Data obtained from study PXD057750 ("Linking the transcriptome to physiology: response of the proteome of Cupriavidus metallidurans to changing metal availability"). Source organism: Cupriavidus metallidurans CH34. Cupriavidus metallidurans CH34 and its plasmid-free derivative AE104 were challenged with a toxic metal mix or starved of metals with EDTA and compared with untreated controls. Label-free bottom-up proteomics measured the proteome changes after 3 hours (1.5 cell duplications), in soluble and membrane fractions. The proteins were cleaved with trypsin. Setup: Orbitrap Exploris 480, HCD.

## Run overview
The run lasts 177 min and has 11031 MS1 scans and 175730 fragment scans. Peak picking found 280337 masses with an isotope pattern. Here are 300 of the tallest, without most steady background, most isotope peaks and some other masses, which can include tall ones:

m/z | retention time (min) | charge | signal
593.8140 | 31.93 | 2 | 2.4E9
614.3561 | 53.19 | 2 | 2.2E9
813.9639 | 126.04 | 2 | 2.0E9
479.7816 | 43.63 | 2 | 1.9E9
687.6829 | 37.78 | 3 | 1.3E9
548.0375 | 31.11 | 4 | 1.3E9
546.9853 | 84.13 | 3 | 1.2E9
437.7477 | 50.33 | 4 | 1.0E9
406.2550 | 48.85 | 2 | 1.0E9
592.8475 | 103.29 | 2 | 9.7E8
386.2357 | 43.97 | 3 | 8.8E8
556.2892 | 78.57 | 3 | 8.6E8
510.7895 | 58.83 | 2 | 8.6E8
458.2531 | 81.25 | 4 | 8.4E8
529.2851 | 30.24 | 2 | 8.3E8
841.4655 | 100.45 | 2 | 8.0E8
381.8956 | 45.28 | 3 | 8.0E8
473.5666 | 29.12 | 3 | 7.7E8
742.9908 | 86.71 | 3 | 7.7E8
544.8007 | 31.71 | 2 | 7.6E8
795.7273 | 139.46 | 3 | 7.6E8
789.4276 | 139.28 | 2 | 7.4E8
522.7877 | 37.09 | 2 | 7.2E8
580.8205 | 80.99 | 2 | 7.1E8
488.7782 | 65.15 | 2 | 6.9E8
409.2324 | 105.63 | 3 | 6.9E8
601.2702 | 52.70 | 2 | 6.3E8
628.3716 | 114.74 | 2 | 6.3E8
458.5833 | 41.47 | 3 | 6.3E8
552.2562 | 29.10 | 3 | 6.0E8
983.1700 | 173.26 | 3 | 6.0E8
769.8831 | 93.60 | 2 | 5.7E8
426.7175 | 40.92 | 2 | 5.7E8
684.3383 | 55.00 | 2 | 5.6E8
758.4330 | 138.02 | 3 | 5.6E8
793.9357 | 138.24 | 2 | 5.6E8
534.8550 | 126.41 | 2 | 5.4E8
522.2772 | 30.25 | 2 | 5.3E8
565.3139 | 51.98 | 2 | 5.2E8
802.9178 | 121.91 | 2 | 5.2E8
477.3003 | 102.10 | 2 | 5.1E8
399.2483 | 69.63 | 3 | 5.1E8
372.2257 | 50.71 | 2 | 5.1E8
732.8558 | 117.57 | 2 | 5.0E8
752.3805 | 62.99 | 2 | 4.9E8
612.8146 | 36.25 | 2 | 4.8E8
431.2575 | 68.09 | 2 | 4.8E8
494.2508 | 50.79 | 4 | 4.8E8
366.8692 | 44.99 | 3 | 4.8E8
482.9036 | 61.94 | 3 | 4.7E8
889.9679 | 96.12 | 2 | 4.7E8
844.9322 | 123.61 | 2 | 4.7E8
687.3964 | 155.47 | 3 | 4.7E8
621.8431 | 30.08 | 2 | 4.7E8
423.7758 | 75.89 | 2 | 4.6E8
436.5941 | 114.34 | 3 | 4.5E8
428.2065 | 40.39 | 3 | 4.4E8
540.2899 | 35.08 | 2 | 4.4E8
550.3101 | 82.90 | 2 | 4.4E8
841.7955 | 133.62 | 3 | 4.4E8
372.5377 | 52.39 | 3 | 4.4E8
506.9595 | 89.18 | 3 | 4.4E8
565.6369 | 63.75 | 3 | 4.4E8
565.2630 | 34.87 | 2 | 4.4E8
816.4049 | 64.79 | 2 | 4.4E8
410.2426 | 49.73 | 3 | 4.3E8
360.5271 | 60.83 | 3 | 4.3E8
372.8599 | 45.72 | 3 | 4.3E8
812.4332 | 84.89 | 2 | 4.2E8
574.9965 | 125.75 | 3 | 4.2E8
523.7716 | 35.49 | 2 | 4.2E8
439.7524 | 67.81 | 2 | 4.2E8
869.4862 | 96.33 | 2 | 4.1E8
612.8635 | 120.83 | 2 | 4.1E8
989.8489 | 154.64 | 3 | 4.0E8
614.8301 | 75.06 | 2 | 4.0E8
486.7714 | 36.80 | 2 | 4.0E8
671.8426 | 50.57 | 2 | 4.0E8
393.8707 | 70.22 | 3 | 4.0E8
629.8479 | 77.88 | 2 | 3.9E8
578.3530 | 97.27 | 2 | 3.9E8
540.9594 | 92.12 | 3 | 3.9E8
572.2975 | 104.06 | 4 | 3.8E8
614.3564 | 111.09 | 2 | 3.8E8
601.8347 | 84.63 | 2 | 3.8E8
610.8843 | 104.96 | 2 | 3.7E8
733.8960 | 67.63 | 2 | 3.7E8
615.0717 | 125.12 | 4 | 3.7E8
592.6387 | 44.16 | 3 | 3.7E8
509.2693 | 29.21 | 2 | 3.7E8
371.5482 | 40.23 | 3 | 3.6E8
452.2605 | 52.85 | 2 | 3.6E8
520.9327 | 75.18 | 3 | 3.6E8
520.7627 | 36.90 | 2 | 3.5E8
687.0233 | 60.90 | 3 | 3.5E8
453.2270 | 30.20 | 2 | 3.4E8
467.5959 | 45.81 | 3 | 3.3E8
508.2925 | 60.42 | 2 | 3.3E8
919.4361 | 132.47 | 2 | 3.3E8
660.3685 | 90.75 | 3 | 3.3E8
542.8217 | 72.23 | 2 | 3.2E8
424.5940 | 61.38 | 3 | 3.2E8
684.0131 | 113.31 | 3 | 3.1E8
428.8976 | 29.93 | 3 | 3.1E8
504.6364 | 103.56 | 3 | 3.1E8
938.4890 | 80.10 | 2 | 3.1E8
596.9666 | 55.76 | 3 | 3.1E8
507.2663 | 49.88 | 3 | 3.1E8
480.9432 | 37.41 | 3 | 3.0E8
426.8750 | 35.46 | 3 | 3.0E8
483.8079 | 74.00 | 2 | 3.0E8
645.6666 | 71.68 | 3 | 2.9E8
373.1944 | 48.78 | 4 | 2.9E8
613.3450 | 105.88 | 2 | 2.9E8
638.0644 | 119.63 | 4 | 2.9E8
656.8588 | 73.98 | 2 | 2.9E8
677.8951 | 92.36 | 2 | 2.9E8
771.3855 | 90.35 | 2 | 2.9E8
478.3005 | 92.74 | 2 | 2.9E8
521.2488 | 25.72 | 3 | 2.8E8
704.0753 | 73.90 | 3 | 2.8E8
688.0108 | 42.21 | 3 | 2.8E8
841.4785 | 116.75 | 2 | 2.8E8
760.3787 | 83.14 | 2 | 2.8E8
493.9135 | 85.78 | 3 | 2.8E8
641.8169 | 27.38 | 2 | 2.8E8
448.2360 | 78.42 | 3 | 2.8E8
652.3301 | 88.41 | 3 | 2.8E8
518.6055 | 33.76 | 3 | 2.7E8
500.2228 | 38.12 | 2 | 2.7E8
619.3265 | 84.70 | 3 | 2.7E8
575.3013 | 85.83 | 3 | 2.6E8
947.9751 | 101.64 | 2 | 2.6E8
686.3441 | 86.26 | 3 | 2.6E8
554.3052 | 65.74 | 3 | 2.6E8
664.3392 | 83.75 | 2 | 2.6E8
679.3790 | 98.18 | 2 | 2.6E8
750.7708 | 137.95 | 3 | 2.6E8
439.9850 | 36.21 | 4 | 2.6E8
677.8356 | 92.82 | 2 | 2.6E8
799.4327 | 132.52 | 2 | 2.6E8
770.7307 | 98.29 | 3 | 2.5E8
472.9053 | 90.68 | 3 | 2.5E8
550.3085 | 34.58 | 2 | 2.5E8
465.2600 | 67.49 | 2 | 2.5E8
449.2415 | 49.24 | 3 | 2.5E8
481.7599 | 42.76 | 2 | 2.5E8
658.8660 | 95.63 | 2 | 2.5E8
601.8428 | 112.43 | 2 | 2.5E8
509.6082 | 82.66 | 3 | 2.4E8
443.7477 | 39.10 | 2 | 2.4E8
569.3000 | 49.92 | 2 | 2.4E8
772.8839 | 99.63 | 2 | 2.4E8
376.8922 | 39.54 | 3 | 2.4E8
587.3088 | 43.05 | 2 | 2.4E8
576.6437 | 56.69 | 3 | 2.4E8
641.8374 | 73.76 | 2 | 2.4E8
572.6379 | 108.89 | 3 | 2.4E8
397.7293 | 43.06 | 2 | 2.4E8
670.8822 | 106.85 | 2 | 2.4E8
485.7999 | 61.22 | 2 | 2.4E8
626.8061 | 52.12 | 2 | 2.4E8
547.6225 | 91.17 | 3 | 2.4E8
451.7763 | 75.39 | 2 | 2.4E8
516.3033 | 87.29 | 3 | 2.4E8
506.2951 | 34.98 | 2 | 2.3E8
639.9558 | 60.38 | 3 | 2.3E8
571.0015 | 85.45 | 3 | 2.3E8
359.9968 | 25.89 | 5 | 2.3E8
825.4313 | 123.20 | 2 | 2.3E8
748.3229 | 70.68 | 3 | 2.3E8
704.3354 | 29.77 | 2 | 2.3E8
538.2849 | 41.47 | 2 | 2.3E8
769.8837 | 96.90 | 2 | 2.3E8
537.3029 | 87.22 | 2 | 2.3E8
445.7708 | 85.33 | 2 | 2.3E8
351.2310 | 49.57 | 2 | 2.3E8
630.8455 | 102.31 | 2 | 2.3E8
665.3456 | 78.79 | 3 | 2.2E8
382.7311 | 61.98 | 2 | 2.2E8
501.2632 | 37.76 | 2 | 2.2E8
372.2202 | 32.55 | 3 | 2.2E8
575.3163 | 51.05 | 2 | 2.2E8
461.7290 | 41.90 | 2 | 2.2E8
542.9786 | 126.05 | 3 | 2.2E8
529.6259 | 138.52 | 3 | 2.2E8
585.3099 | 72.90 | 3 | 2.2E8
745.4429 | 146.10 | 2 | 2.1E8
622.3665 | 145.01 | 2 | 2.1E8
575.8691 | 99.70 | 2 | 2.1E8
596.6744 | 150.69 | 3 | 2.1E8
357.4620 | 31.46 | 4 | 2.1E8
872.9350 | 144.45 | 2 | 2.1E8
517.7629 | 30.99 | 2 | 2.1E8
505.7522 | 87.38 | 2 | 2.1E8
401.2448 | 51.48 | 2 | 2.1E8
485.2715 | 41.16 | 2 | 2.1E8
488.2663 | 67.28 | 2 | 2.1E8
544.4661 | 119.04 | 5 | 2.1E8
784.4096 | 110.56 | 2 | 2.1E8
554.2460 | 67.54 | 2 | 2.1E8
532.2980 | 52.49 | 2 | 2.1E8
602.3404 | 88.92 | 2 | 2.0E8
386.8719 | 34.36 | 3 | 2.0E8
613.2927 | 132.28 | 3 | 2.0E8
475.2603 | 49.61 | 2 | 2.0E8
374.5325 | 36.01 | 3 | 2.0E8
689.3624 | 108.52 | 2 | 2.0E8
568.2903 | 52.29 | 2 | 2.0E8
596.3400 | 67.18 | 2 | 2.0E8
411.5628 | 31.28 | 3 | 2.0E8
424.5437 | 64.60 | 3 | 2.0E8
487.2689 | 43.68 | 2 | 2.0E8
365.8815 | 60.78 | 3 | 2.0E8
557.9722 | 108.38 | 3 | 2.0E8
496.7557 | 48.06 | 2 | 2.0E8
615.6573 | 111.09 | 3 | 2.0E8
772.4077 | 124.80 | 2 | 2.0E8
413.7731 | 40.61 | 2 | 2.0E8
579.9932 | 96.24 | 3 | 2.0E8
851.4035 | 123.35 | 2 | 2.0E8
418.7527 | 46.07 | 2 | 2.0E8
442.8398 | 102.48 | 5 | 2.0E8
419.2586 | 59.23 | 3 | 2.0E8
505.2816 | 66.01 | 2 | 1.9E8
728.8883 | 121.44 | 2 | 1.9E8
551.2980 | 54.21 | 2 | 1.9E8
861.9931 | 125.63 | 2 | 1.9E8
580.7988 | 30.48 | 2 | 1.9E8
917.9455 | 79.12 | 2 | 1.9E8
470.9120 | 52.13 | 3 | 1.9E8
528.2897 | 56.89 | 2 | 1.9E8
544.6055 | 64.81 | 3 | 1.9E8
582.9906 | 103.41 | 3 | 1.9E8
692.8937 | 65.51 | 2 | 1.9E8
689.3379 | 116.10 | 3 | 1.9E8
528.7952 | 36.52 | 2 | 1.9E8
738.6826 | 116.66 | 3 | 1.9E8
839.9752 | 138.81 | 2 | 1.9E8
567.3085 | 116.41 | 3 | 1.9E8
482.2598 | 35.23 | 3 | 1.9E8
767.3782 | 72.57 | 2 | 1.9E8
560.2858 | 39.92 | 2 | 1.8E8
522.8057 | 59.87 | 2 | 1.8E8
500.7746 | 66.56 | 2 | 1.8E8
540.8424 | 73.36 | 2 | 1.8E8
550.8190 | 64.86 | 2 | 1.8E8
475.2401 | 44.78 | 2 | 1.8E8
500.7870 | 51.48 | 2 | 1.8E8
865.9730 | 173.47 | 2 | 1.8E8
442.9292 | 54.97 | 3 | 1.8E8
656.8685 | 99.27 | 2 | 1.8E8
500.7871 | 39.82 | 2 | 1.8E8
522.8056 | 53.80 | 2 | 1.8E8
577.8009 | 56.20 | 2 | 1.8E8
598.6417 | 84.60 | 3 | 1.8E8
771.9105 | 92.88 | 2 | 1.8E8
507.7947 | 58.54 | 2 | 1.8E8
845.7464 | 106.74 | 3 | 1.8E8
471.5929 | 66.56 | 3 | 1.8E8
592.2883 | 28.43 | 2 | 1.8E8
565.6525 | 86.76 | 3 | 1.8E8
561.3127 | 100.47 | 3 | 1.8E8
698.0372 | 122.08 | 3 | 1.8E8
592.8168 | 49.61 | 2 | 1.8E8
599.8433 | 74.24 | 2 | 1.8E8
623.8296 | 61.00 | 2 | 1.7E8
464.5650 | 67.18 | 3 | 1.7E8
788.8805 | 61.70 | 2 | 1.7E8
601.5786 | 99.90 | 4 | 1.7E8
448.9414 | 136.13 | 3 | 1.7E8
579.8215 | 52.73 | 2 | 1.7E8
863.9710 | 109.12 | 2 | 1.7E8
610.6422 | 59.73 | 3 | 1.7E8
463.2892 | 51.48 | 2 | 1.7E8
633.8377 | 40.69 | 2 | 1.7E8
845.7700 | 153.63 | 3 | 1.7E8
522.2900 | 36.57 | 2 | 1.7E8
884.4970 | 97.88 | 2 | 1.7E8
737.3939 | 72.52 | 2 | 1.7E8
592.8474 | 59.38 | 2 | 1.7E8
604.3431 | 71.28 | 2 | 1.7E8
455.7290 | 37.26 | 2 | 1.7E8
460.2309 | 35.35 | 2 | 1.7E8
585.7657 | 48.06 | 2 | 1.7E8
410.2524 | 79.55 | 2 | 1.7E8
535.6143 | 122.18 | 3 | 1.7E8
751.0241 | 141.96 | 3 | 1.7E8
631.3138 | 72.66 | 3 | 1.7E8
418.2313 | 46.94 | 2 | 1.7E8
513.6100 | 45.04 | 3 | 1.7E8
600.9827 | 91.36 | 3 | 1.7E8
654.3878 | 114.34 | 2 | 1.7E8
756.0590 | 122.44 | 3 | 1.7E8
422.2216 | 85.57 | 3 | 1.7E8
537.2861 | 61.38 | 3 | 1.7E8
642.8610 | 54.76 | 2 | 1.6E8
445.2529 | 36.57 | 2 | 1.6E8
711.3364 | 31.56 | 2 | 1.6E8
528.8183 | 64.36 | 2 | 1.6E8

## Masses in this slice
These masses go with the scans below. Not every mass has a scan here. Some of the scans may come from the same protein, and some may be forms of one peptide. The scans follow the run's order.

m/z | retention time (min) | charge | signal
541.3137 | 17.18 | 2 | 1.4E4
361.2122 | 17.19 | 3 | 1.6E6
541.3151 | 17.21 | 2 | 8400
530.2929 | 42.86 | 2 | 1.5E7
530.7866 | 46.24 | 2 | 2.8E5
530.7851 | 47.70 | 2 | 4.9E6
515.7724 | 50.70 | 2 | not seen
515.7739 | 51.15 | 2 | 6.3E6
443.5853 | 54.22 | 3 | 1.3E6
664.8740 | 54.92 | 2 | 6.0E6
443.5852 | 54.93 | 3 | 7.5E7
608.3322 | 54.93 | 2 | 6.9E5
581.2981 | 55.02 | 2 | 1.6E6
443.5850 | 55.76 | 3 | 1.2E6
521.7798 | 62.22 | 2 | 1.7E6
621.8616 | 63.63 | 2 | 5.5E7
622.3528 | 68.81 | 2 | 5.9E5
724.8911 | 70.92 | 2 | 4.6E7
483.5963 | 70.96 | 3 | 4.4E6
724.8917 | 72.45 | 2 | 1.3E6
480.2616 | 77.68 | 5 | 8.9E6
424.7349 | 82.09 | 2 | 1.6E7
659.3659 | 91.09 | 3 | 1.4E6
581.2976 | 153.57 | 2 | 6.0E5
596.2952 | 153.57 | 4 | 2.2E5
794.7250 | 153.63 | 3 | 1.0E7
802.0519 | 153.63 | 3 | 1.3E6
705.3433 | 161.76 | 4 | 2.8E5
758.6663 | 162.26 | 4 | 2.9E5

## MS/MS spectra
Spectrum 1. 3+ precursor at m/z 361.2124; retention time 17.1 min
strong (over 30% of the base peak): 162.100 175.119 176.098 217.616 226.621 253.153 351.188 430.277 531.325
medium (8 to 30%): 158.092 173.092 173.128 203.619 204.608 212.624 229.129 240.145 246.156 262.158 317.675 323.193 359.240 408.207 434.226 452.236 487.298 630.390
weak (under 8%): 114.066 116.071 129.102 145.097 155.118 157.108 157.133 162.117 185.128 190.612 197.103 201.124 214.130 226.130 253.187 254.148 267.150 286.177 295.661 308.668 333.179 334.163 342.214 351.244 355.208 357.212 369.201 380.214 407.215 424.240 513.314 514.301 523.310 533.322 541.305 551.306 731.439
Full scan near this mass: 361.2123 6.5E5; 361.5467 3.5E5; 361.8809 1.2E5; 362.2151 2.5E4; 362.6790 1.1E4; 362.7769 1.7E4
Fragment assignments: 531.325 y5, 351.188 b3, 430.277 y4, 226.621 b4++, 217.616 b4-H2O++, 175.119 y1, 176.098 b3++, 452.236 b4, 359.240 y3, 434.226 b4-H2O, 229.129 y2-NH3, 173.128 int(TV-CO), 323.193 a3, 246.156 y2, 630.390 y6, 317.675 b6-H2O++, 173.092 int(TA), 158.092 y1-NH3, 185.128 int(AI), 286.177 int(TAI), 145.097 int(TA-CO), 523.310 a5, 267.150 b5-H2O++, 214.130 b2, 424.240 a4, 355.208 prec-H2O+++, 157.133 int(AI-CO), 342.214 y3-NH3, 197.103 b2-NH3, 201.124 int(TV), 513.314 y5-H2O, 157.108 y1-H2O, 551.306 b5, 731.439 y7, 333.179 b3-H2O, 514.301 y5-NH3, 357.212 int(TAIA), 334.163 b3-NH3
Best match: RGHTVTAIAR (confidence 99%)
From: NAD-dependent epimerase/dehydratase (Rmet_2094, Q1LLK3)

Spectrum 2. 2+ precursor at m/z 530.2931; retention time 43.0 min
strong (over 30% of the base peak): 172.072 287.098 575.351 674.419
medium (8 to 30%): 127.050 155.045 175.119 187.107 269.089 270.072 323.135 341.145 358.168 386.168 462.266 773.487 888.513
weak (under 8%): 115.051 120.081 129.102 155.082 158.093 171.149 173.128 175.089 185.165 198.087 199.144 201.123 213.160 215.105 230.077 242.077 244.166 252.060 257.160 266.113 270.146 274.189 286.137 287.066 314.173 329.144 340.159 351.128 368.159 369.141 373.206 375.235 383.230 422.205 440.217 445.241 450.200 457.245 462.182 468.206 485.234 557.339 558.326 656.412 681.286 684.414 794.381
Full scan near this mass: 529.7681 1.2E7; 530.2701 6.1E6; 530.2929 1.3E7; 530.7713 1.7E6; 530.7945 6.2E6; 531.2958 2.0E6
Fragment assignments: 674.419 y6, 575.351 y5, 287.098 b3, 172.072 b2, 462.266 y4, 773.487 y7, 888.513 y8, 175.119 y1, 386.168 b4, 270.072 b3-NH3, 155.045 b2-NH3, 187.107 int(DV-CO), 269.089 b3-H2O, 369.141 b4-NH3, 375.235 y3, 445.241 y4-NH3, 230.077 int(ND), 215.105 int(DV), 257.160 y2-NH3, 656.412 y6-H2O, 185.165 int(VI-CO), 158.093 y1-NH3, 201.123 int(IS), 274.189 y2, 171.149 int(VV-CO), 558.326 y5-NH3, 557.339 y5-H2O, 213.160 int(VI), 199.144 int(VV), 368.159 b4-H2O, 314.173 int(DVV), 485.234 b5, 329.144 int(NDV), 468.206 b5-NH3, 173.128 int(IS-CO)
Best match: GNDVVISTVR (confidence 99%)
From: NAD-dependent epimerase/dehydratase (Rmet_2094, Q1LLK3)

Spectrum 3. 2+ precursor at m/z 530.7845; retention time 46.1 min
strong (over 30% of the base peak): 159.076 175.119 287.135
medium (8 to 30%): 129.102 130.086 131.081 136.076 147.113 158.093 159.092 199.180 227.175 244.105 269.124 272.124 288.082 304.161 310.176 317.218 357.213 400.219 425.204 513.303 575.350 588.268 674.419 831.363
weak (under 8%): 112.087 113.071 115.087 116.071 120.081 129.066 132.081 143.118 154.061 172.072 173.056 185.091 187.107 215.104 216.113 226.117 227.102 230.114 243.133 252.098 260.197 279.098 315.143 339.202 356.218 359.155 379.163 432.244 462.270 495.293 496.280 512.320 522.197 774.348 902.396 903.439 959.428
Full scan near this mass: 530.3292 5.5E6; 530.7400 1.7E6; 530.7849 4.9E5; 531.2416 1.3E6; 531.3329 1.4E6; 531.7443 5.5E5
Relative to scan 2, the neutral mass is about 0.98 Da heavier. Shared peaks include that scan's y1, y4, y5 and y6. Shifted by that mass: scan 2's b2 to 173.056, b3 to 288.082.
Fragment assignments: 175.119 y1, 674.419 y6, 575.350 y5, 288.082 b3, 158.093 y1-NH3, 112.087 immonium R-NH3, 462.270 y4, 173.056 b2
Best match: GN[Deamidated]DVVISTVR (confidence 98%)
From: NAD-dependent epimerase/dehydratase (Rmet_2094, Q1LLK3)

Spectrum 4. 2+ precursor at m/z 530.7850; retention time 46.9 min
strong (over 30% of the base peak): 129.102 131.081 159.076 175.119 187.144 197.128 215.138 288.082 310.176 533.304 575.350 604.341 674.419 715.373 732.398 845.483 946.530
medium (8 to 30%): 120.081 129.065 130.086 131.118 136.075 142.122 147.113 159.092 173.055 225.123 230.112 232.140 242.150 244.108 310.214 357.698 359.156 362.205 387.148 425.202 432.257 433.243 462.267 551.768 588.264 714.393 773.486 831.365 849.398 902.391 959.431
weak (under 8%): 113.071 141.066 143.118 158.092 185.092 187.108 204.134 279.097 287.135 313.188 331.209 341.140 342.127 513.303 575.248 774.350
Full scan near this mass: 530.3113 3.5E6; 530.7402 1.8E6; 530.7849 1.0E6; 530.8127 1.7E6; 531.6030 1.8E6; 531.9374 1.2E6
The same precursor as scan 3. Shared peaks include scan 3's b2, b3, y1, y4, y5 and y6.
Fragment assignments: 674.419 y6, 575.350 y5, 175.119 y1, 288.082 b3, 462.267 y4, 359.156 a4, 773.486 y7, 173.055 b2, 387.148 b4, 158.092 y1-NH3
Best match: GN[Deamidated]DVVISTVR (confidence 99%)
From: NAD-dependent epimerase/dehydratase (Rmet_2094, Q1LLK3)

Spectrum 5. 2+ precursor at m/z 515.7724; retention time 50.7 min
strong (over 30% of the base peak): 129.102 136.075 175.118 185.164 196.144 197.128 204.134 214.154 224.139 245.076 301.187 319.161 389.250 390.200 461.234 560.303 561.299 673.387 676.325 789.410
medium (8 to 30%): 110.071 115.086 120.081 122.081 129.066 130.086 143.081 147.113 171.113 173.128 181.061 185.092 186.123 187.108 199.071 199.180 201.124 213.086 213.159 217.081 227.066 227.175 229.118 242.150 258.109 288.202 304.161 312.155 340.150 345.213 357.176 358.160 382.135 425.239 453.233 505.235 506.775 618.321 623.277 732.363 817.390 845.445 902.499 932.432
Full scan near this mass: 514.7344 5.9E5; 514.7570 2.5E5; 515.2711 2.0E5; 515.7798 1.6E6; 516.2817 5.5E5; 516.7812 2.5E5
Fragment assignments: 461.234 y5, 560.303 y6, 245.076 b2, 204.134 y2, 129.102 y1-H2O, 319.161 y3, 390.200 y4, 673.387 y7, 358.160 b3, 227.066 b2-H2O, 147.113 y1, 217.081 a2, 340.150 b3-H2O, 130.086 y1-NH3, 186.123 y2-H2O, 453.233 b4-H2O, 187.108 y2-NH3, 258.109 int(AAD), 357.176 int(VAAD)
Best match: EDLLVAADGK (confidence 99%)
From: NAD-dependent epimerase/dehydratase (Rmet_2094, Q1LLK3)
Probable second peptide in the scan: QLIDGDTLR (2+), giving 175.118 y1, 242.150 b2, 288.202 y2, 389.250 y3, 561.299 y5, 676.325 y6, 789.410 y7

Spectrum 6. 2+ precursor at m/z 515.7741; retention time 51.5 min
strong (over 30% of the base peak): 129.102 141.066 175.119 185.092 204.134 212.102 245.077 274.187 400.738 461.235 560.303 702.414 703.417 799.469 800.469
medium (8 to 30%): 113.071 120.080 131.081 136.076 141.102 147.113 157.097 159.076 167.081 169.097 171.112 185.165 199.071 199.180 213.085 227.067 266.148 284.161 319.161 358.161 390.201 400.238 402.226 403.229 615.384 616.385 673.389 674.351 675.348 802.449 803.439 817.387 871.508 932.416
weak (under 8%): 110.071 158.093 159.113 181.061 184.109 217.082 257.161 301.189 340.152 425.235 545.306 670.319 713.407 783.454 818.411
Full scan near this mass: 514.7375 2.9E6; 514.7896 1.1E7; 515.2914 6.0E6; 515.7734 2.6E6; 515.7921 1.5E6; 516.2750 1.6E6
The same precursor as scan 5. Shared peaks include scan 5's b3, y1, y2, y3, y4, y5, y6 and y7.
Fragment assignments: 129.102 y1-H2O, 461.235 y5, 560.303 y6, 204.134 y2, 245.077 b2, 390.201 y4, 673.389 y7, 319.161 y3, 147.113 y1, 227.067 b2-H2O, 358.161 b3, 217.082 a2, 340.152 b3-H2O
Best match: EDLLVAADGK (confidence 99%)
From: NAD-dependent epimerase/dehydratase (Rmet_2094, Q1LLK3)
Probable second peptide in the scan: GTAPSVLEVR (2+), giving 159.076 b2, 175.119 y1, 274.187 y2, 403.229 y3, 615.384 y5, 702.414 y6, 799.469 y7

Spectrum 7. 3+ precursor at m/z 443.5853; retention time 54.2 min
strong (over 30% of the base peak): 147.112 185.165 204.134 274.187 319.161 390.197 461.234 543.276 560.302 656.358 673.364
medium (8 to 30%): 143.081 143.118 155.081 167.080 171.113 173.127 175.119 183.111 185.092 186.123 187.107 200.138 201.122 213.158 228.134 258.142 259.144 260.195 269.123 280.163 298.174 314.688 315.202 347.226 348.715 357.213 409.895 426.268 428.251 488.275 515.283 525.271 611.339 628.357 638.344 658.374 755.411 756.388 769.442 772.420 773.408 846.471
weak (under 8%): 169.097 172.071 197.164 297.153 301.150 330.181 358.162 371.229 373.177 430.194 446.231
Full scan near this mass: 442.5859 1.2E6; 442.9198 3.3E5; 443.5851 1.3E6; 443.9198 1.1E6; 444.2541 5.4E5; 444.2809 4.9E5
Relative to scan 6, this peptide measures about 298.20 Da heavier. The peaks in common include scan 6's y1, y2, y3, y4, y5 and y6. Moved by the same mass: that scan's b2 to 543.276 (b5 here), b3 to 656.358 (b6 here).
Fragment assignments: 204.134 y2, 461.234 y5, 656.358 b6, 560.302 y6, 319.161 y3, 390.197 y4, 185.165 int(LV-CO), 147.112 y1, 543.276 b5, 186.123 y2-H2O, 171.113 b2, 769.442 b7, 143.118 a2, 638.344 b6-H2O, 143.081 int(AA), 213.158 int(LV), 258.142 int(KE), 187.107 y2-NH3, 428.251 b4, 515.283 a5, 525.271 b5-H2O, 358.162 int(EDL), 430.194 int(GKED), 301.150 y3-H2O
Best match: LGKEDLLVAADGK (confidence 99%)
From: NAD-dependent epimerase/dehydratase (Rmet_2094, Q1LLK3)

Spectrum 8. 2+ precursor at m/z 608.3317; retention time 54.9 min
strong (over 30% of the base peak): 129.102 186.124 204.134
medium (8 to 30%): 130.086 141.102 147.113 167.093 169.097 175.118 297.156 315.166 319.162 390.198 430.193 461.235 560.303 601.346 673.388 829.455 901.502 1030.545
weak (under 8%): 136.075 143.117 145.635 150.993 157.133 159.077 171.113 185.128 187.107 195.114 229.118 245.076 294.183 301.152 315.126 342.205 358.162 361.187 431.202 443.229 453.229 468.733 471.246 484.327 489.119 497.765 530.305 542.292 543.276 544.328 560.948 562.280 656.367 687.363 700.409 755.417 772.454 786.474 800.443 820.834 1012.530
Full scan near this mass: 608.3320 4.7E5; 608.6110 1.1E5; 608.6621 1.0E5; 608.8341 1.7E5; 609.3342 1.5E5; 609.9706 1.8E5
Against scan 7, the neutral mass is about 113.09 Da lighter. Recurring here: that scan's y1, y2, y3, y4, y5 and y6. Shifted by that mass: that scan's b4 to 315.166 (b3 here), b5 to 430.193 (b4 here), b6 to 543.276 (b5 here), b7 to 656.367 (b6 here).
Fragment assignments: 129.102 y1-H2O, 186.124 b2, 204.134 y2, 461.235 y5, 390.198 y4, 673.388 y7, 1030.545 y10, 319.162 y3, 560.303 y6, 901.502 y9, 315.166 b3, 147.113 y1, 169.097 b2-NH3, 430.193 b4, 297.156 b3-H2O, 130.086 y1-NH3, 656.367 b6, 358.162 int(EDL), 786.474 y8, 471.246 int(EDLL), 497.765 b10-H2O++, 443.229 y5-H2O, 187.107 y2-NH3, 1012.530 b10, 543.276 b5, 229.118 int(DL), 171.113 int(VA), 301.152 y3-H2O, 542.292 y6-H2O, 143.117 int(VA-CO), 245.076 int(ED)
Best match: GKEDLLVAADGK (confidence 99%)
From: NAD-dependent epimerase/dehydratase (Rmet_2094, Q1LLK3)

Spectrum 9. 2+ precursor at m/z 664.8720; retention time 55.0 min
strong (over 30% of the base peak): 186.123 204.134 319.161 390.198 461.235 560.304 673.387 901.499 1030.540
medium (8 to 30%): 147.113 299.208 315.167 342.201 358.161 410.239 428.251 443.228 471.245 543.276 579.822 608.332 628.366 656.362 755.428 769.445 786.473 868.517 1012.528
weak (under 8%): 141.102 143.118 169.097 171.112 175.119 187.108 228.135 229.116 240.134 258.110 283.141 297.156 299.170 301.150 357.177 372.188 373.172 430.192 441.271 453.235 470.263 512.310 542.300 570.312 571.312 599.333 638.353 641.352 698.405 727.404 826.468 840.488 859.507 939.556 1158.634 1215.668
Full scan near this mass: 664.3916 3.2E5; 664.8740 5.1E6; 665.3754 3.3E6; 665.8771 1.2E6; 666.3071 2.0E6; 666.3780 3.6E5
The same neutral mass as scan 7, at another charge. Recurring here: scan 7's b6, b7, y1, y2, y3, y4, y5 and y6.
Fragment assignments: 186.123 y2-H2O, 204.134 y2, 461.235 y5, 1030.540 y10, 901.499 y9, 560.304 y6, 319.161 y3, 673.387 y7, 390.198 y4, 428.251 b4, 656.362 b6, 786.473 y8, 579.822 y11++, 543.276 b5, 608.332 y12++, 147.113 y1, 769.445 b7, 358.161 int(EDL), 1012.528 y10-H2O, 342.201 int(DLL), 471.245 int(EDLL), 299.208 b3, 410.239 b4-H2O, 868.517 b8, 628.366 a6, 315.167 int(GKE), 443.228 y5-H2O, 430.192 int(GKED), 171.112 b2, 1215.668 y12, 301.150 y3-H2O, 229.116 int(DL), 441.271 int(DLLV), 373.172 y4-NH3, 599.333 y12-H2O++, 143.118 a2, 571.312 y11-NH3++, 357.177 int(VAAD), 372.188 y4-H2O, 939.556 b9, 1158.634 y11, 638.353 b6-H2O, 187.108 y2-NH3, 297.156 int(GKE-H2O), 258.110 int(AAD)
Best match: LGKEDLLVAADGK (confidence 99%)
From: NAD-dependent epimerase/dehydratase (Rmet_2094, Q1LLK3)

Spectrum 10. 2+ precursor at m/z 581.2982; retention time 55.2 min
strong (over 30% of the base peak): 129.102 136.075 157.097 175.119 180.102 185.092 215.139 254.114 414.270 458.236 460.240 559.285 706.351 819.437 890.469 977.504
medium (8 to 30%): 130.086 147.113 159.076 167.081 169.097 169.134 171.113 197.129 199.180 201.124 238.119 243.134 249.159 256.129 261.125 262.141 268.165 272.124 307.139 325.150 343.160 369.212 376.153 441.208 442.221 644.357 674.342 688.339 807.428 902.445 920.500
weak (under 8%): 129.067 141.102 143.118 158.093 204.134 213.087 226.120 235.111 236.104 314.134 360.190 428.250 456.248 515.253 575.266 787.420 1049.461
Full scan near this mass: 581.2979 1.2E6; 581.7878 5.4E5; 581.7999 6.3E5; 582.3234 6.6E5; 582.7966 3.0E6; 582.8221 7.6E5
Fragment assignments: 706.351 y6, 977.504 y9, 819.437 y7, 157.097 a2, 185.092 b2, 890.469 y8, 458.236 y4, 254.114 b3-H2O, 175.119 y1, 559.285 y5, 441.208 y4-NH3, 325.150 b4-H2O, 343.160 b4, 256.129 int(PSA), 272.124 b3, 238.119 int(PSA-H2O), 167.081 b2-H2O, 159.076 int(SA), 688.339 y6-H2O, 369.212 int(PSAL), 428.250 a5, 456.248 b5, 158.093 y1-NH3
Best match: SPSALFTPGER (confidence 99%)
From: NAD-dependent epimerase/dehydratase (Rmet_2094, Q1LLK3)

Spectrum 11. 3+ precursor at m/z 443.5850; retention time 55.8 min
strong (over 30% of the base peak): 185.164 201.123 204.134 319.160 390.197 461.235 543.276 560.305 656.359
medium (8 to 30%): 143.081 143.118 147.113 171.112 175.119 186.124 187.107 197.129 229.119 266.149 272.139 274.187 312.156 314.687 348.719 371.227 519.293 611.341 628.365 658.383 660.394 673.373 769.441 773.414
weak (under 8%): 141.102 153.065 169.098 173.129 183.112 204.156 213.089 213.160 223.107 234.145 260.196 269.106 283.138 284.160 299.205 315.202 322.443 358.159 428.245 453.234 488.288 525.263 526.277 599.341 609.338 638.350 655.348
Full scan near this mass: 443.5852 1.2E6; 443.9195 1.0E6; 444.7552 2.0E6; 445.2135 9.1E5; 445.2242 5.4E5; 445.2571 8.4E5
Same precursor as scan 7, but 2 min later. Recurring here: scan 7's b6, b7, y1, y2, y3, y4, y5 and y6.
Fragment assignments: 461.235 y5, 204.134 y2, 656.359 b6, 560.305 y6, 390.197 y4, 543.276 b5, 319.160 y3, 201.123 int(DL-CO), 185.164 int(LV-CO), 147.113 y1, 769.441 b7, 171.112 b2, 186.124 y2-H2O, 628.365 a6, 143.118 a2, 229.119 int(DL), 272.139 b5++, 187.107 y2-NH3, 143.081 int(AA), 141.102 b3-H2O++, 525.263 b5-H2O, 299.205 b3, 428.245 b4, 638.350 b6-H2O, 358.159 int(EDL), 213.160 int(LV)
Best match: LGKEDLLVAADGK (confidence 99%)
From: NAD-dependent epimerase/dehydratase (Rmet_2094, Q1LLK3)

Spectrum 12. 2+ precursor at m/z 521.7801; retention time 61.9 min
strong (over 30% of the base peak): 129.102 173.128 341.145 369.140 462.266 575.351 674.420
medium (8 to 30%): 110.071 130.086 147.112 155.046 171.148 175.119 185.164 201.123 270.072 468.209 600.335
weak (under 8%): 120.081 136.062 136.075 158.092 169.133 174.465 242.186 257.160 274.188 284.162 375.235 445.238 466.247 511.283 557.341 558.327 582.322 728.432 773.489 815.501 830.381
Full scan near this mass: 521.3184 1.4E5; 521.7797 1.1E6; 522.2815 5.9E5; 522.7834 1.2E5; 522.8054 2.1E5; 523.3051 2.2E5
Against scan 2, this peptide measures about 17.03 Da lighter. Shared peaks include scan 2's y1, y2, y3, y4, y5, y6 and y7. Moved by the same mass: scan 2's b2 to 155.046, b3 to 270.072, b4 to 369.140, b5 to 468.209.
Fragment assignments: 575.351 y5, 674.420 y6, 369.140 b4, 462.266 y4, 341.145 a4, 173.128 int(IS-CO), 175.119 y1, 270.072 b3, 201.123 int(IS), 155.046 b2, 468.209 b5, 257.160 y2-NH3, 375.235 y3, 557.341 y5-H2O, 773.489 y7, 158.092 y1-NH3, 558.327 y5-NH3, 445.238 y4-NH3, 274.188 y2
Best match: GN[Ammonia-loss]DVVISTVR (confidence 75%)
From: NAD-dependent epimerase/dehydratase (Rmet_2094, Q1LLK3), if the peptide is right

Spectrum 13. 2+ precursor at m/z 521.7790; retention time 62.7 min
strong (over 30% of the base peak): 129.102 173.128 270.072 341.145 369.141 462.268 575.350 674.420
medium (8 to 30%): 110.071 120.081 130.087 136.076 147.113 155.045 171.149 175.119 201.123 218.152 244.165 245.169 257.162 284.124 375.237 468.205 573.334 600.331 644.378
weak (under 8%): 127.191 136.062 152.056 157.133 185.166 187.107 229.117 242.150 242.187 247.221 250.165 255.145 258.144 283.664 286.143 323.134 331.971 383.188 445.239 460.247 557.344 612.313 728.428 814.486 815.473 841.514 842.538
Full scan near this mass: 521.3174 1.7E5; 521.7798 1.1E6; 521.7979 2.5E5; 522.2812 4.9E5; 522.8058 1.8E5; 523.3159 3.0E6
Compared with scan 2, this peptide measures about 17.03 Da lighter. Recurring here: that scan's y1, y3, y4, y5 and y6. Moved by the same mass: scan 2's b2 to 155.045, b3 to 270.072, b4 to 369.141, b5 to 468.205.
Fragment assignments: 575.350 y5, 674.420 y6, 369.141 b4, 462.268 y4, 341.145 a4, 173.128 int(IS-CO), 270.072 b3, 201.123 int(IS), 175.119 y1, 375.237 y3, 257.162 y2-NH3, 155.045 b2, 468.205 b5, 557.344 y5-H2O, 445.239 y4-NH3
Best match: GN[Ammonia-loss]DVVISTVR (confidence 70%)
From: NAD-dependent epimerase/dehydratase (Rmet_2094, Q1LLK3), if the peptide is right

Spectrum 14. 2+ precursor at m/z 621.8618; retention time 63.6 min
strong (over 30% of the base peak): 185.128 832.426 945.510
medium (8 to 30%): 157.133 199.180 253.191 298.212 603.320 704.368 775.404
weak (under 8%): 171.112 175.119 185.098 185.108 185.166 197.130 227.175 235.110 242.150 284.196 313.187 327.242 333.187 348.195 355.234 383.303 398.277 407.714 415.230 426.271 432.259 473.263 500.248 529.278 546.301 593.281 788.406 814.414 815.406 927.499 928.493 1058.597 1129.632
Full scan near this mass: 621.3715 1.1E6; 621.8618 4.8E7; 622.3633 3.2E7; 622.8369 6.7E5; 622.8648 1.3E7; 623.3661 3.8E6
Fragment assignments: 832.426 y9, 185.128 b2, 945.510 y10, 298.212 b3, 704.368 y7, 775.404 y8, 199.180 int(II-CO), 157.133 a2, 603.320 y6, 1058.597 y11, 175.119 y1, 814.414 y9-H2O, 1129.632 y12, 227.175 int(II), 242.150 int(IGA), 815.406 y9-NH3, 333.187 y3, 355.234 int(AIIG), 284.196 int(IIG), 171.112 int(IG), 432.259 y4, 927.499 y10-H2O, 473.263 y10++, 546.301 y5, 529.278 y5-NH3, 415.230 y4-NH3, 407.714 y9-H2O++
Best match: IAIIGATGNVGTR (confidence 99%)
From: NAD-dependent epimerase/dehydratase (Rmet_2094, Q1LLK3)

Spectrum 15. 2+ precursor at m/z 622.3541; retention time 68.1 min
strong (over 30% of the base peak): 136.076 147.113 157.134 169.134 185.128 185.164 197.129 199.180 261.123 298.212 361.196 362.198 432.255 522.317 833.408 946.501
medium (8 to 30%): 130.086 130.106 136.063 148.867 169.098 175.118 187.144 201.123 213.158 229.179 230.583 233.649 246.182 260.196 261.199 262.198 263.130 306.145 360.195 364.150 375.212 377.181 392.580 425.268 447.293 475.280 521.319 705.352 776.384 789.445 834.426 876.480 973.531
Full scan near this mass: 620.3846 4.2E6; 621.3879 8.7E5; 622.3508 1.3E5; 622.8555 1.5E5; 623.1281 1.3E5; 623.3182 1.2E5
Compared with scan 14, the neutral mass is about 0.98 Da heavier. The peaks in common include that scan's b2, b3, y1 and y4. Moved by the same mass: scan 14's y7 to 705.352, y8 to 776.384, y9 to 833.408, y10 to 946.501.
Fragment assignments: 833.408 y9, 185.128 b2, 432.255 y4, 946.501 y10, 298.212 b3, 157.134 a2, 175.118 y1, 776.384 y8, 705.352 y7
Best match: IAIIGATGN[Deamidated]VGTR (confidence 98%)
From: NAD-dependent epimerase/dehydratase (Rmet_2094, Q1LLK3)

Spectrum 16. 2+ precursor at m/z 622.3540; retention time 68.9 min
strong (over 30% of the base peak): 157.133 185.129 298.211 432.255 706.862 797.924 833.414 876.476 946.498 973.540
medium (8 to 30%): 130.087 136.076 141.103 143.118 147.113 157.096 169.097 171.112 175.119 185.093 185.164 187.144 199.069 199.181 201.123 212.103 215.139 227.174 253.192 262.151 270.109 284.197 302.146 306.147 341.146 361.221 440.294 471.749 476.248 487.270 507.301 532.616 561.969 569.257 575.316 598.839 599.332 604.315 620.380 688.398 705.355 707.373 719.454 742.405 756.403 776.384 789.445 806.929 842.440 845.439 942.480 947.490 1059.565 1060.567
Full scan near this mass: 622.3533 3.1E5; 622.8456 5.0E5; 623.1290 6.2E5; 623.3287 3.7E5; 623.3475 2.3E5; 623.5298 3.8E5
The same precursor as scan 15. The peaks in common include that scan's b2, b3, y1, y4, y7, y8, y9 and y10.
Fragment assignments: 185.129 b2, 833.414 y9, 432.255 y4, 946.498 y10, 298.211 b3, 157.133 a2, 175.119 y1, 705.355 y7, 776.384 y8, 604.315 y6, 1059.565 y11, 284.197 int(IIG)
Best match: IAIIGATGN[Deamidated]VGTR (confidence 98%)
From: NAD-dependent epimerase/dehydratase (Rmet_2094, Q1LLK3)

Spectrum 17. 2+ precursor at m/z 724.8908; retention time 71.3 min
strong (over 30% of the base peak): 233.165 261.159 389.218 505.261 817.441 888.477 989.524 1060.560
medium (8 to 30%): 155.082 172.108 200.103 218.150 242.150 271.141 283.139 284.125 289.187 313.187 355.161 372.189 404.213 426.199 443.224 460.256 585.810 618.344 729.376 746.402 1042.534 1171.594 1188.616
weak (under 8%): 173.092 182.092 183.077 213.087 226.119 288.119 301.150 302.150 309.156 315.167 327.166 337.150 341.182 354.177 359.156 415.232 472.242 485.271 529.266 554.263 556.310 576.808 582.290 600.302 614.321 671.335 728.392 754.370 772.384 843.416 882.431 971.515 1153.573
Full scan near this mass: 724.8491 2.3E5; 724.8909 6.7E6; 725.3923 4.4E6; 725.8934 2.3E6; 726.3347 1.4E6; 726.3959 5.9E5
Fragment assignments: 233.165 a2, 989.524 y10, 1060.560 y11, 817.441 y8, 505.261 y5, 261.159 b2, 888.477 y9, 389.218 b3, 618.344 y6, 200.103 int(QA), 746.402 y7, 585.810 y12-H2O++, 289.187 y3, 242.150 int(LQ), 1171.594 y12-NH3, 404.213 y4, 1188.616 y12, 172.108 int(QA-CO), 729.376 y7-NH3, 218.150 y2, 460.256 b4, 283.139 int(QAT-H2O), 443.224 b4-NH3, 271.141 int(AAQ), 155.082 int(AT-H2O), 313.187 int(LQA), 372.189 b3-NH3, 173.092 int(AT), 288.119 int(TDA), 971.515 y10-H2O, 315.167 int(ATAA), 359.156 int(TDAA), 301.150 int(QAT), 728.392 y7-H2O
Best match: FLQATAAQITDAAK (confidence 99%)
From: NAD-dependent epimerase/dehydratase (Rmet_2094, Q1LLK3)

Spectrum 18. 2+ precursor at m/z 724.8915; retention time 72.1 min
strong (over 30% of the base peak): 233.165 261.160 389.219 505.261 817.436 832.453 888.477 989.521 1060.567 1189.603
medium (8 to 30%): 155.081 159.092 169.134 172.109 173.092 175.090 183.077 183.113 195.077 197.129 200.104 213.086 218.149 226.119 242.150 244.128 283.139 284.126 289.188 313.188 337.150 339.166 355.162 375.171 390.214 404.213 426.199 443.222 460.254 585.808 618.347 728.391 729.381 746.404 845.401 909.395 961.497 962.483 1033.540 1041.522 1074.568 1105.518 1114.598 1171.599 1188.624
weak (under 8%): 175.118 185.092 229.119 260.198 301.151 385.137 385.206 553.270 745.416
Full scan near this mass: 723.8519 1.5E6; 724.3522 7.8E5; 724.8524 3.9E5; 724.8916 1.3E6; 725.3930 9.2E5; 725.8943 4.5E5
The same precursor as scan 17. The peaks in common include that scan's y5, y6, y7, y8, y9, y10, y11 and y12.
Fragment assignments: 233.165 a2, 989.521 y10, 1060.567 y11, 817.436 y8, 505.261 y5, 888.477 y9, 389.219 b3, 261.160 b2, 200.104 int(QA), 618.347 y6, 242.150 int(LQ), 585.808 y12-H2O++, 404.213 y4, 746.404 y7, 289.188 y3, 155.081 int(AT-H2O), 1188.624 y12, 1171.599 y12-NH3, 172.109 int(QA-CO), 218.149 y2, 729.381 y7-NH3, 283.139 int(QAT-H2O), 460.254 b4, 443.222 b4-NH3, 226.119 int(ATA-H2O), 244.128 int(ATA), 173.092 int(AT), 313.188 int(LQA), 728.391 y7-H2O, 301.151 int(QAT)
Best match: FLQATAAQITDAAK (confidence 99%)
From: NAD-dependent epimerase/dehydratase (Rmet_2094, Q1LLK3)

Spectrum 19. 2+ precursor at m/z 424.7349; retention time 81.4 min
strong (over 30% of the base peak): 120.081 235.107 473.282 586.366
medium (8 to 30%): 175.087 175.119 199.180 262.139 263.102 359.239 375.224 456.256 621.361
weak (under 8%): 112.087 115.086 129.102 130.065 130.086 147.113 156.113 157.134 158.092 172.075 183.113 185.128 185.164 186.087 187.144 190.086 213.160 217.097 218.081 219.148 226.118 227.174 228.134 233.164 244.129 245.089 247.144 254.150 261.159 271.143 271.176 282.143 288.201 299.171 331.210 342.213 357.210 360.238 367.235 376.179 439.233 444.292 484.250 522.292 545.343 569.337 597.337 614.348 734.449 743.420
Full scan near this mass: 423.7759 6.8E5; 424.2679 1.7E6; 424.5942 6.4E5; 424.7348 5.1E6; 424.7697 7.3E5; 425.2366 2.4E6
Fragment assignments: 235.107 a2, 586.366 y5, 473.282 y4, 120.081 immonium F, 175.119 y1, 263.102 b2, 359.239 y3, 456.256 y4-NH3, 299.171 int(LNA), 271.176 y2-NH3, 158.092 y1-NH3, 233.164 int(FL-CO), 228.134 int(LN), 569.337 y5-NH3, 288.201 y2, 342.213 y3-NH3, 186.087 int(NA), 261.159 int(FL), 245.089 b2-H2O, 185.128 int(AL), 157.134 int(AL-CO), 112.087 immonium R-NH3
Best match: DFLNALR (confidence 85%)
From: NAD-dependent epimerase/dehydratase (Rmet_2094, Q1LLK3)

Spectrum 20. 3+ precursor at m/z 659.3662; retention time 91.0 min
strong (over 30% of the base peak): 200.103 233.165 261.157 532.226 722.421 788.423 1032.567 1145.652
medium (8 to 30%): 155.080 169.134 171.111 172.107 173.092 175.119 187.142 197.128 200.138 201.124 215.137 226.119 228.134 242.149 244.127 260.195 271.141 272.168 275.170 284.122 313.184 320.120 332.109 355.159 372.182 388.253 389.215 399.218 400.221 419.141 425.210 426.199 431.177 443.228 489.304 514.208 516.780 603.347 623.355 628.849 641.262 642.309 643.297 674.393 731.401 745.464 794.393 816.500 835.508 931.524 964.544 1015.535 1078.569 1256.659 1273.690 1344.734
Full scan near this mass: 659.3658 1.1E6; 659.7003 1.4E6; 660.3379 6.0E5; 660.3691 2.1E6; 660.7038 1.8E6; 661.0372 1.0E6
Against scan 18, this peptide measures about 527.31 Da heavier. The peaks in common include scan 18's b2 and b3. Shifted by that mass: that scan's y2 to 745.464 (y7 here), y3 to 816.500 (y8 here), y4 to 931.524 (y9 here), y5 to 1032.567 (y10 here), y6 to 1145.652 (y11 here).
Fragment assignments: 233.165 a2, 1032.567 y10, 1145.652 y11, 261.157 b2, 931.524 y9, 242.149 int(AGI), 489.304 y5, 628.849 y12-NH3++, 816.500 y8, 388.253 y4, 226.119 int(ATA-H2O), 443.228 b4-NH3, 389.215 b3, 745.464 y7, 372.182 b3-NH3, 1015.535 y10-NH3, 313.184 int(LQA), 260.195 y2, 1344.734 y13, 516.780 y10++, 1256.659 y12-NH3, 1273.690 y12, 244.127 int(ATA)
Best match: FLQATAAQITDAAK[Carbamidomethyl]TAGIK (confidence 75%)
From: NAD-dependent epimerase/dehydratase (Rmet_2094, Q1LLK3), if the peptide is right

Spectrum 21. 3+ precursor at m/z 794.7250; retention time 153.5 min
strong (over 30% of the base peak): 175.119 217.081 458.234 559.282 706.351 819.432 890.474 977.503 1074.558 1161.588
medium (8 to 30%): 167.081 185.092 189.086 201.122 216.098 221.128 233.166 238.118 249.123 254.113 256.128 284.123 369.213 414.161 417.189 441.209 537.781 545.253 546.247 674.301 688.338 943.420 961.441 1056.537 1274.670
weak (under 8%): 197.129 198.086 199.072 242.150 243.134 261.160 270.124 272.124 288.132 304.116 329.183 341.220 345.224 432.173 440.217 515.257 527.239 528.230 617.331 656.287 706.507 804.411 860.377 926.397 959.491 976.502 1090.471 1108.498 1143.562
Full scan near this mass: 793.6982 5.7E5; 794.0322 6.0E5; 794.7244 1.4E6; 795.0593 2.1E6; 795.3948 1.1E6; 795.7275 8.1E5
Compared with scan 10, this peptide measures about 1220.57 Da heavier. Shared peaks include scan 10's y1, y4, y5, y6, y7, y8 and y9.
Fragment assignments: 1074.558 y10, 706.351 y6, 458.234 y4, 819.432 y7, 977.503 y9, 559.282 y5, 1161.588 y11, 890.474 y8, 217.081 b2, 175.119 y1, 238.118 int(PSA-H2O), 189.086 a2, 256.128 int(PSA), 441.209 y4-NH3, 185.092 int(SP), 216.098 int(SQ), 201.122 int(LS), 167.081 int(SP-H2O), 537.781 y10++, 249.123 int(TF), 545.253 b5, 1274.670 y12, 943.420 b8-H2O, 674.301 b6, 233.166 int(FL-CO), 369.213 int(PSAL), 1056.537 y10-H2O, 284.123 int(PGE), 414.161 b4-H2O, 221.128 int(TF-CO), 254.113 int(SPS-H2O), 688.338 y6-H2O, 261.160 int(FL), 1108.498 b9, 959.491 y9-H2O, 199.072 b2-H2O, 656.287 b6-H2O, 329.183 int(SQL), 272.124 int(SPS), 304.116 b3, 432.173 b4, 243.134 int(LE), 527.239 b5-H2O, 270.124 int(WT-H2O), 617.331 int(PSALFT), 288.132 int(WT), 1090.471 b9-H2O, 528.230 b5-NH3, 242.150 int(QL), 860.377 b7, 198.086 int(SQ-H2O)
Best match: SESQLEWTFLSPSALFTPGER (confidence 99%)
From: NAD-dependent epimerase/dehydratase (Rmet_2094, Q1LLK3)

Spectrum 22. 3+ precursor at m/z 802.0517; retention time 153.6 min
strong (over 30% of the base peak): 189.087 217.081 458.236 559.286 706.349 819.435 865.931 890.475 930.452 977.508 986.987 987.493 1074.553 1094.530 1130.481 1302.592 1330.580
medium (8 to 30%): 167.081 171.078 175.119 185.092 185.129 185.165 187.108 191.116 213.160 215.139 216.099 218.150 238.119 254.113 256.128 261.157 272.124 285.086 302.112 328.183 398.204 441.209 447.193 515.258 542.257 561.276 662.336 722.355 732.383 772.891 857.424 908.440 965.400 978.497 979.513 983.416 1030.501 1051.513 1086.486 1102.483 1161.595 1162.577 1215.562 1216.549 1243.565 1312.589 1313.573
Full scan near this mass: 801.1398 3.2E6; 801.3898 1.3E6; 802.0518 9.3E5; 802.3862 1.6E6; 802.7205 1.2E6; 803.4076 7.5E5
Fragment assignments: no assignments
Best match: unassigned

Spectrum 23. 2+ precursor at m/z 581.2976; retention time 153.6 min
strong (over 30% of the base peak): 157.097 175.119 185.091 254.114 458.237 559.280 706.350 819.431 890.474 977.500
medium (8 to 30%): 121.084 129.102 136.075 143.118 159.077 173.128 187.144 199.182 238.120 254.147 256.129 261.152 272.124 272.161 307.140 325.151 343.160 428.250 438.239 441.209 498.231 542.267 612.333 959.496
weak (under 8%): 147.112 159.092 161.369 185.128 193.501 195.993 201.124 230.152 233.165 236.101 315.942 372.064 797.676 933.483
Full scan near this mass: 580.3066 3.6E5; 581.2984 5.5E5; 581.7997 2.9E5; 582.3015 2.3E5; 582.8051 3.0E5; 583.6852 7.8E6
The same precursor as scan 10, but 98 min later. Recurring here: scan 10's b4, y1, y4, y5, y6, y7, y8 and y9.
Fragment assignments: 706.350 y6, 977.500 y9, 157.097 a2, 819.431 y7, 185.091 b2, 458.237 y4, 890.474 y8, 175.119 y1, 559.280 y5, 254.114 b3-H2O, 272.124 b3, 325.151 b4-H2O, 441.209 y4-NH3, 343.160 b4, 256.129 int(PSA), 254.147 int(SAL-H2O), 159.077 int(SA), 959.496 y9-H2O, 272.161 int(SAL), 238.120 int(PSA-H2O), 438.239 b5-H2O, 185.128 int(AL)
Best match: SPSALFTPGER (confidence 99%)
From: NAD-dependent epimerase/dehydratase (Rmet_2094, Q1LLK3)

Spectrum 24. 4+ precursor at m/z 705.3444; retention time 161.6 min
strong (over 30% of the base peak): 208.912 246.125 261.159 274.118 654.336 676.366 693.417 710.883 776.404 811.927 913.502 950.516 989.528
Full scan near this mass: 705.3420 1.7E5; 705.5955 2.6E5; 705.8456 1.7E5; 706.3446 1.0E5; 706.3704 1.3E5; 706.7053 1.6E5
Fragment assignments: 274.118 b2, 693.417 y5, 710.883 y11++, 654.336 y10++, 246.125 a2, 776.404 y12++, 950.516 y7, 811.927 y13++
Best match: SWISMEDYAIAMLDEIEQPK[Carbamidomethyl]HVR (confidence 30%); SWISMEDYAIAMLDEIEQPKH[Carbamidomethyl]VR (confidence 10%)
The fragments leave the site open.
From: NAD-dependent epimerase/dehydratase (Rmet_2094, Q1LLK3), if the peptide is right

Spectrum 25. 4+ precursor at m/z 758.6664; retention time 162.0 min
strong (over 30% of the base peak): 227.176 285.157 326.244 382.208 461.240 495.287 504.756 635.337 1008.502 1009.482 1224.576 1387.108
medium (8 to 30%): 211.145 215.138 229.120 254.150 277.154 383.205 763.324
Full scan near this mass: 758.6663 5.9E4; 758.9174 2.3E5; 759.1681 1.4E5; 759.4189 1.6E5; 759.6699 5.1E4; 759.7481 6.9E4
Fragment assignments: 227.176 b2, 635.337 y5, 1008.502 y8, 382.208 int(PGVQ), 1224.576 y10, 326.244 b3, 504.756 y8++, 285.157 int(GVQ), 254.150 int(PGV), 229.120 int(ID), 277.154 int(LY)
Best match: LLVVGGAGSLYVAPGVQLIDTPEFPDLYK (confidence 60%)
From: NAD-dependent epimerase/dehydratase (Rmet_2094, Q1LLK3), if the peptide is right

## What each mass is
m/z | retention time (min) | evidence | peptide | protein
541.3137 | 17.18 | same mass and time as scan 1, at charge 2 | RGHTVTAIAR | NAD-dependent epimerase/dehydratase (Q1LLK3)
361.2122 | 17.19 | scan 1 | RGHTVTAIAR | NAD-dependent epimerase/dehydratase (Q1LLK3)
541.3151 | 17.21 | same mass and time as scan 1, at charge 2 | RGHTVTAIAR | NAD-dependent epimerase/dehydratase (Q1LLK3)
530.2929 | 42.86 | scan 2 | GNDVVISTVR | NAD-dependent epimerase/dehydratase (Q1LLK3)
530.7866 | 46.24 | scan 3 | GN[Deamidated]DVVISTVR | NAD-dependent epimerase/dehydratase (Q1LLK3)
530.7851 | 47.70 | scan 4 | GN[Deamidated]DVVISTVR | NAD-dependent epimerase/dehydratase (Q1LLK3)
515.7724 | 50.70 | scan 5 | EDLLVAADGK | NAD-dependent epimerase/dehydratase (Q1LLK3)
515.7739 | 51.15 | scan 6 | EDLLVAADGK | NAD-dependent epimerase/dehydratase (Q1LLK3)
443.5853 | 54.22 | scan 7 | LGKEDLLVAADGK | NAD-dependent epimerase/dehydratase (Q1LLK3)
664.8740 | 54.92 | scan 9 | LGKEDLLVAADGK | NAD-dependent epimerase/dehydratase (Q1LLK3)
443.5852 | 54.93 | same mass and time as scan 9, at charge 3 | LGKEDLLVAADGK | NAD-dependent epimerase/dehydratase (Q1LLK3)
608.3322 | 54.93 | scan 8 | GKEDLLVAADGK | NAD-dependent epimerase/dehydratase (Q1LLK3)
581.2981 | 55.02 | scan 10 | SPSALFTPGER | NAD-dependent epimerase/dehydratase (Q1LLK3)
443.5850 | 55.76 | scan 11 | LGKEDLLVAADGK | NAD-dependent epimerase/dehydratase (Q1LLK3)
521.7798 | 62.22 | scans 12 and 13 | GN[Ammonia-loss]DVVISTVR (uncertain) | NAD-dependent epimerase/dehydratase (Q1LLK3), if the peptide is right
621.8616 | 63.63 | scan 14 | IAIIGATGNVGTR | NAD-dependent epimerase/dehydratase (Q1LLK3)
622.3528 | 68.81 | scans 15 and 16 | IAIIGATGN[Deamidated]VGTR | NAD-dependent epimerase/dehydratase (Q1LLK3)
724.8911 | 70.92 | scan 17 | FLQATAAQITDAAK | NAD-dependent epimerase/dehydratase (Q1LLK3)
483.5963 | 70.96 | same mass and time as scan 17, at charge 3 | FLQATAAQITDAAK | NAD-dependent epimerase/dehydratase (Q1LLK3)
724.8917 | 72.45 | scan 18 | FLQATAAQITDAAK | NAD-dependent epimerase/dehydratase (Q1LLK3)
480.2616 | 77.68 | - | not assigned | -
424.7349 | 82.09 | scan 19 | DFLNALR | NAD-dependent epimerase/dehydratase (Q1LLK3)
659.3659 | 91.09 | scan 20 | FLQATAAQITDAAK[Carbamidomethyl]TAGIK (uncertain) | NAD-dependent epimerase/dehydratase (Q1LLK3), if the peptide is right
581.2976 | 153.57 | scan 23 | SPSALFTPGER | NAD-dependent epimerase/dehydratase (Q1LLK3)
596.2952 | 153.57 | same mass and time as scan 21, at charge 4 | SESQLEWTFLSPSALFTPGER | NAD-dependent epimerase/dehydratase (Q1LLK3)
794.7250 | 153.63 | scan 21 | SESQLEWTFLSPSALFTPGER | NAD-dependent epimerase/dehydratase (Q1LLK3)
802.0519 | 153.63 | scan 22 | not assigned | -
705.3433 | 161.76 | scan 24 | SWISMEDYAIAMLDEIEQPK[Carbamidomethyl]HVR (only a guess) | NAD-dependent epimerase/dehydratase (Q1LLK3), if the peptide is right
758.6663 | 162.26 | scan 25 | LLVVGGAGSLYVAPGVQLIDTPEFPDLYK (uncertain) | NAD-dependent epimerase/dehydratase (Q1LLK3), if the peptide is right

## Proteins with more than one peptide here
- Scans 1, 2, 3, 4, 5, 6, 7, 8, 9, 10, 11, 14, 15, 16, 17, 18, 19, 21 and 23: 10 peptides of NAD-dependent epimerase/dehydratase (Rmet_2094, Q1LLK3). These scans cover residues 3-15, 23-32, 62-85, 128-155 and 161-173 of its 203 residues. Scans 12, 13, 20, 24 and 25 may belong here too.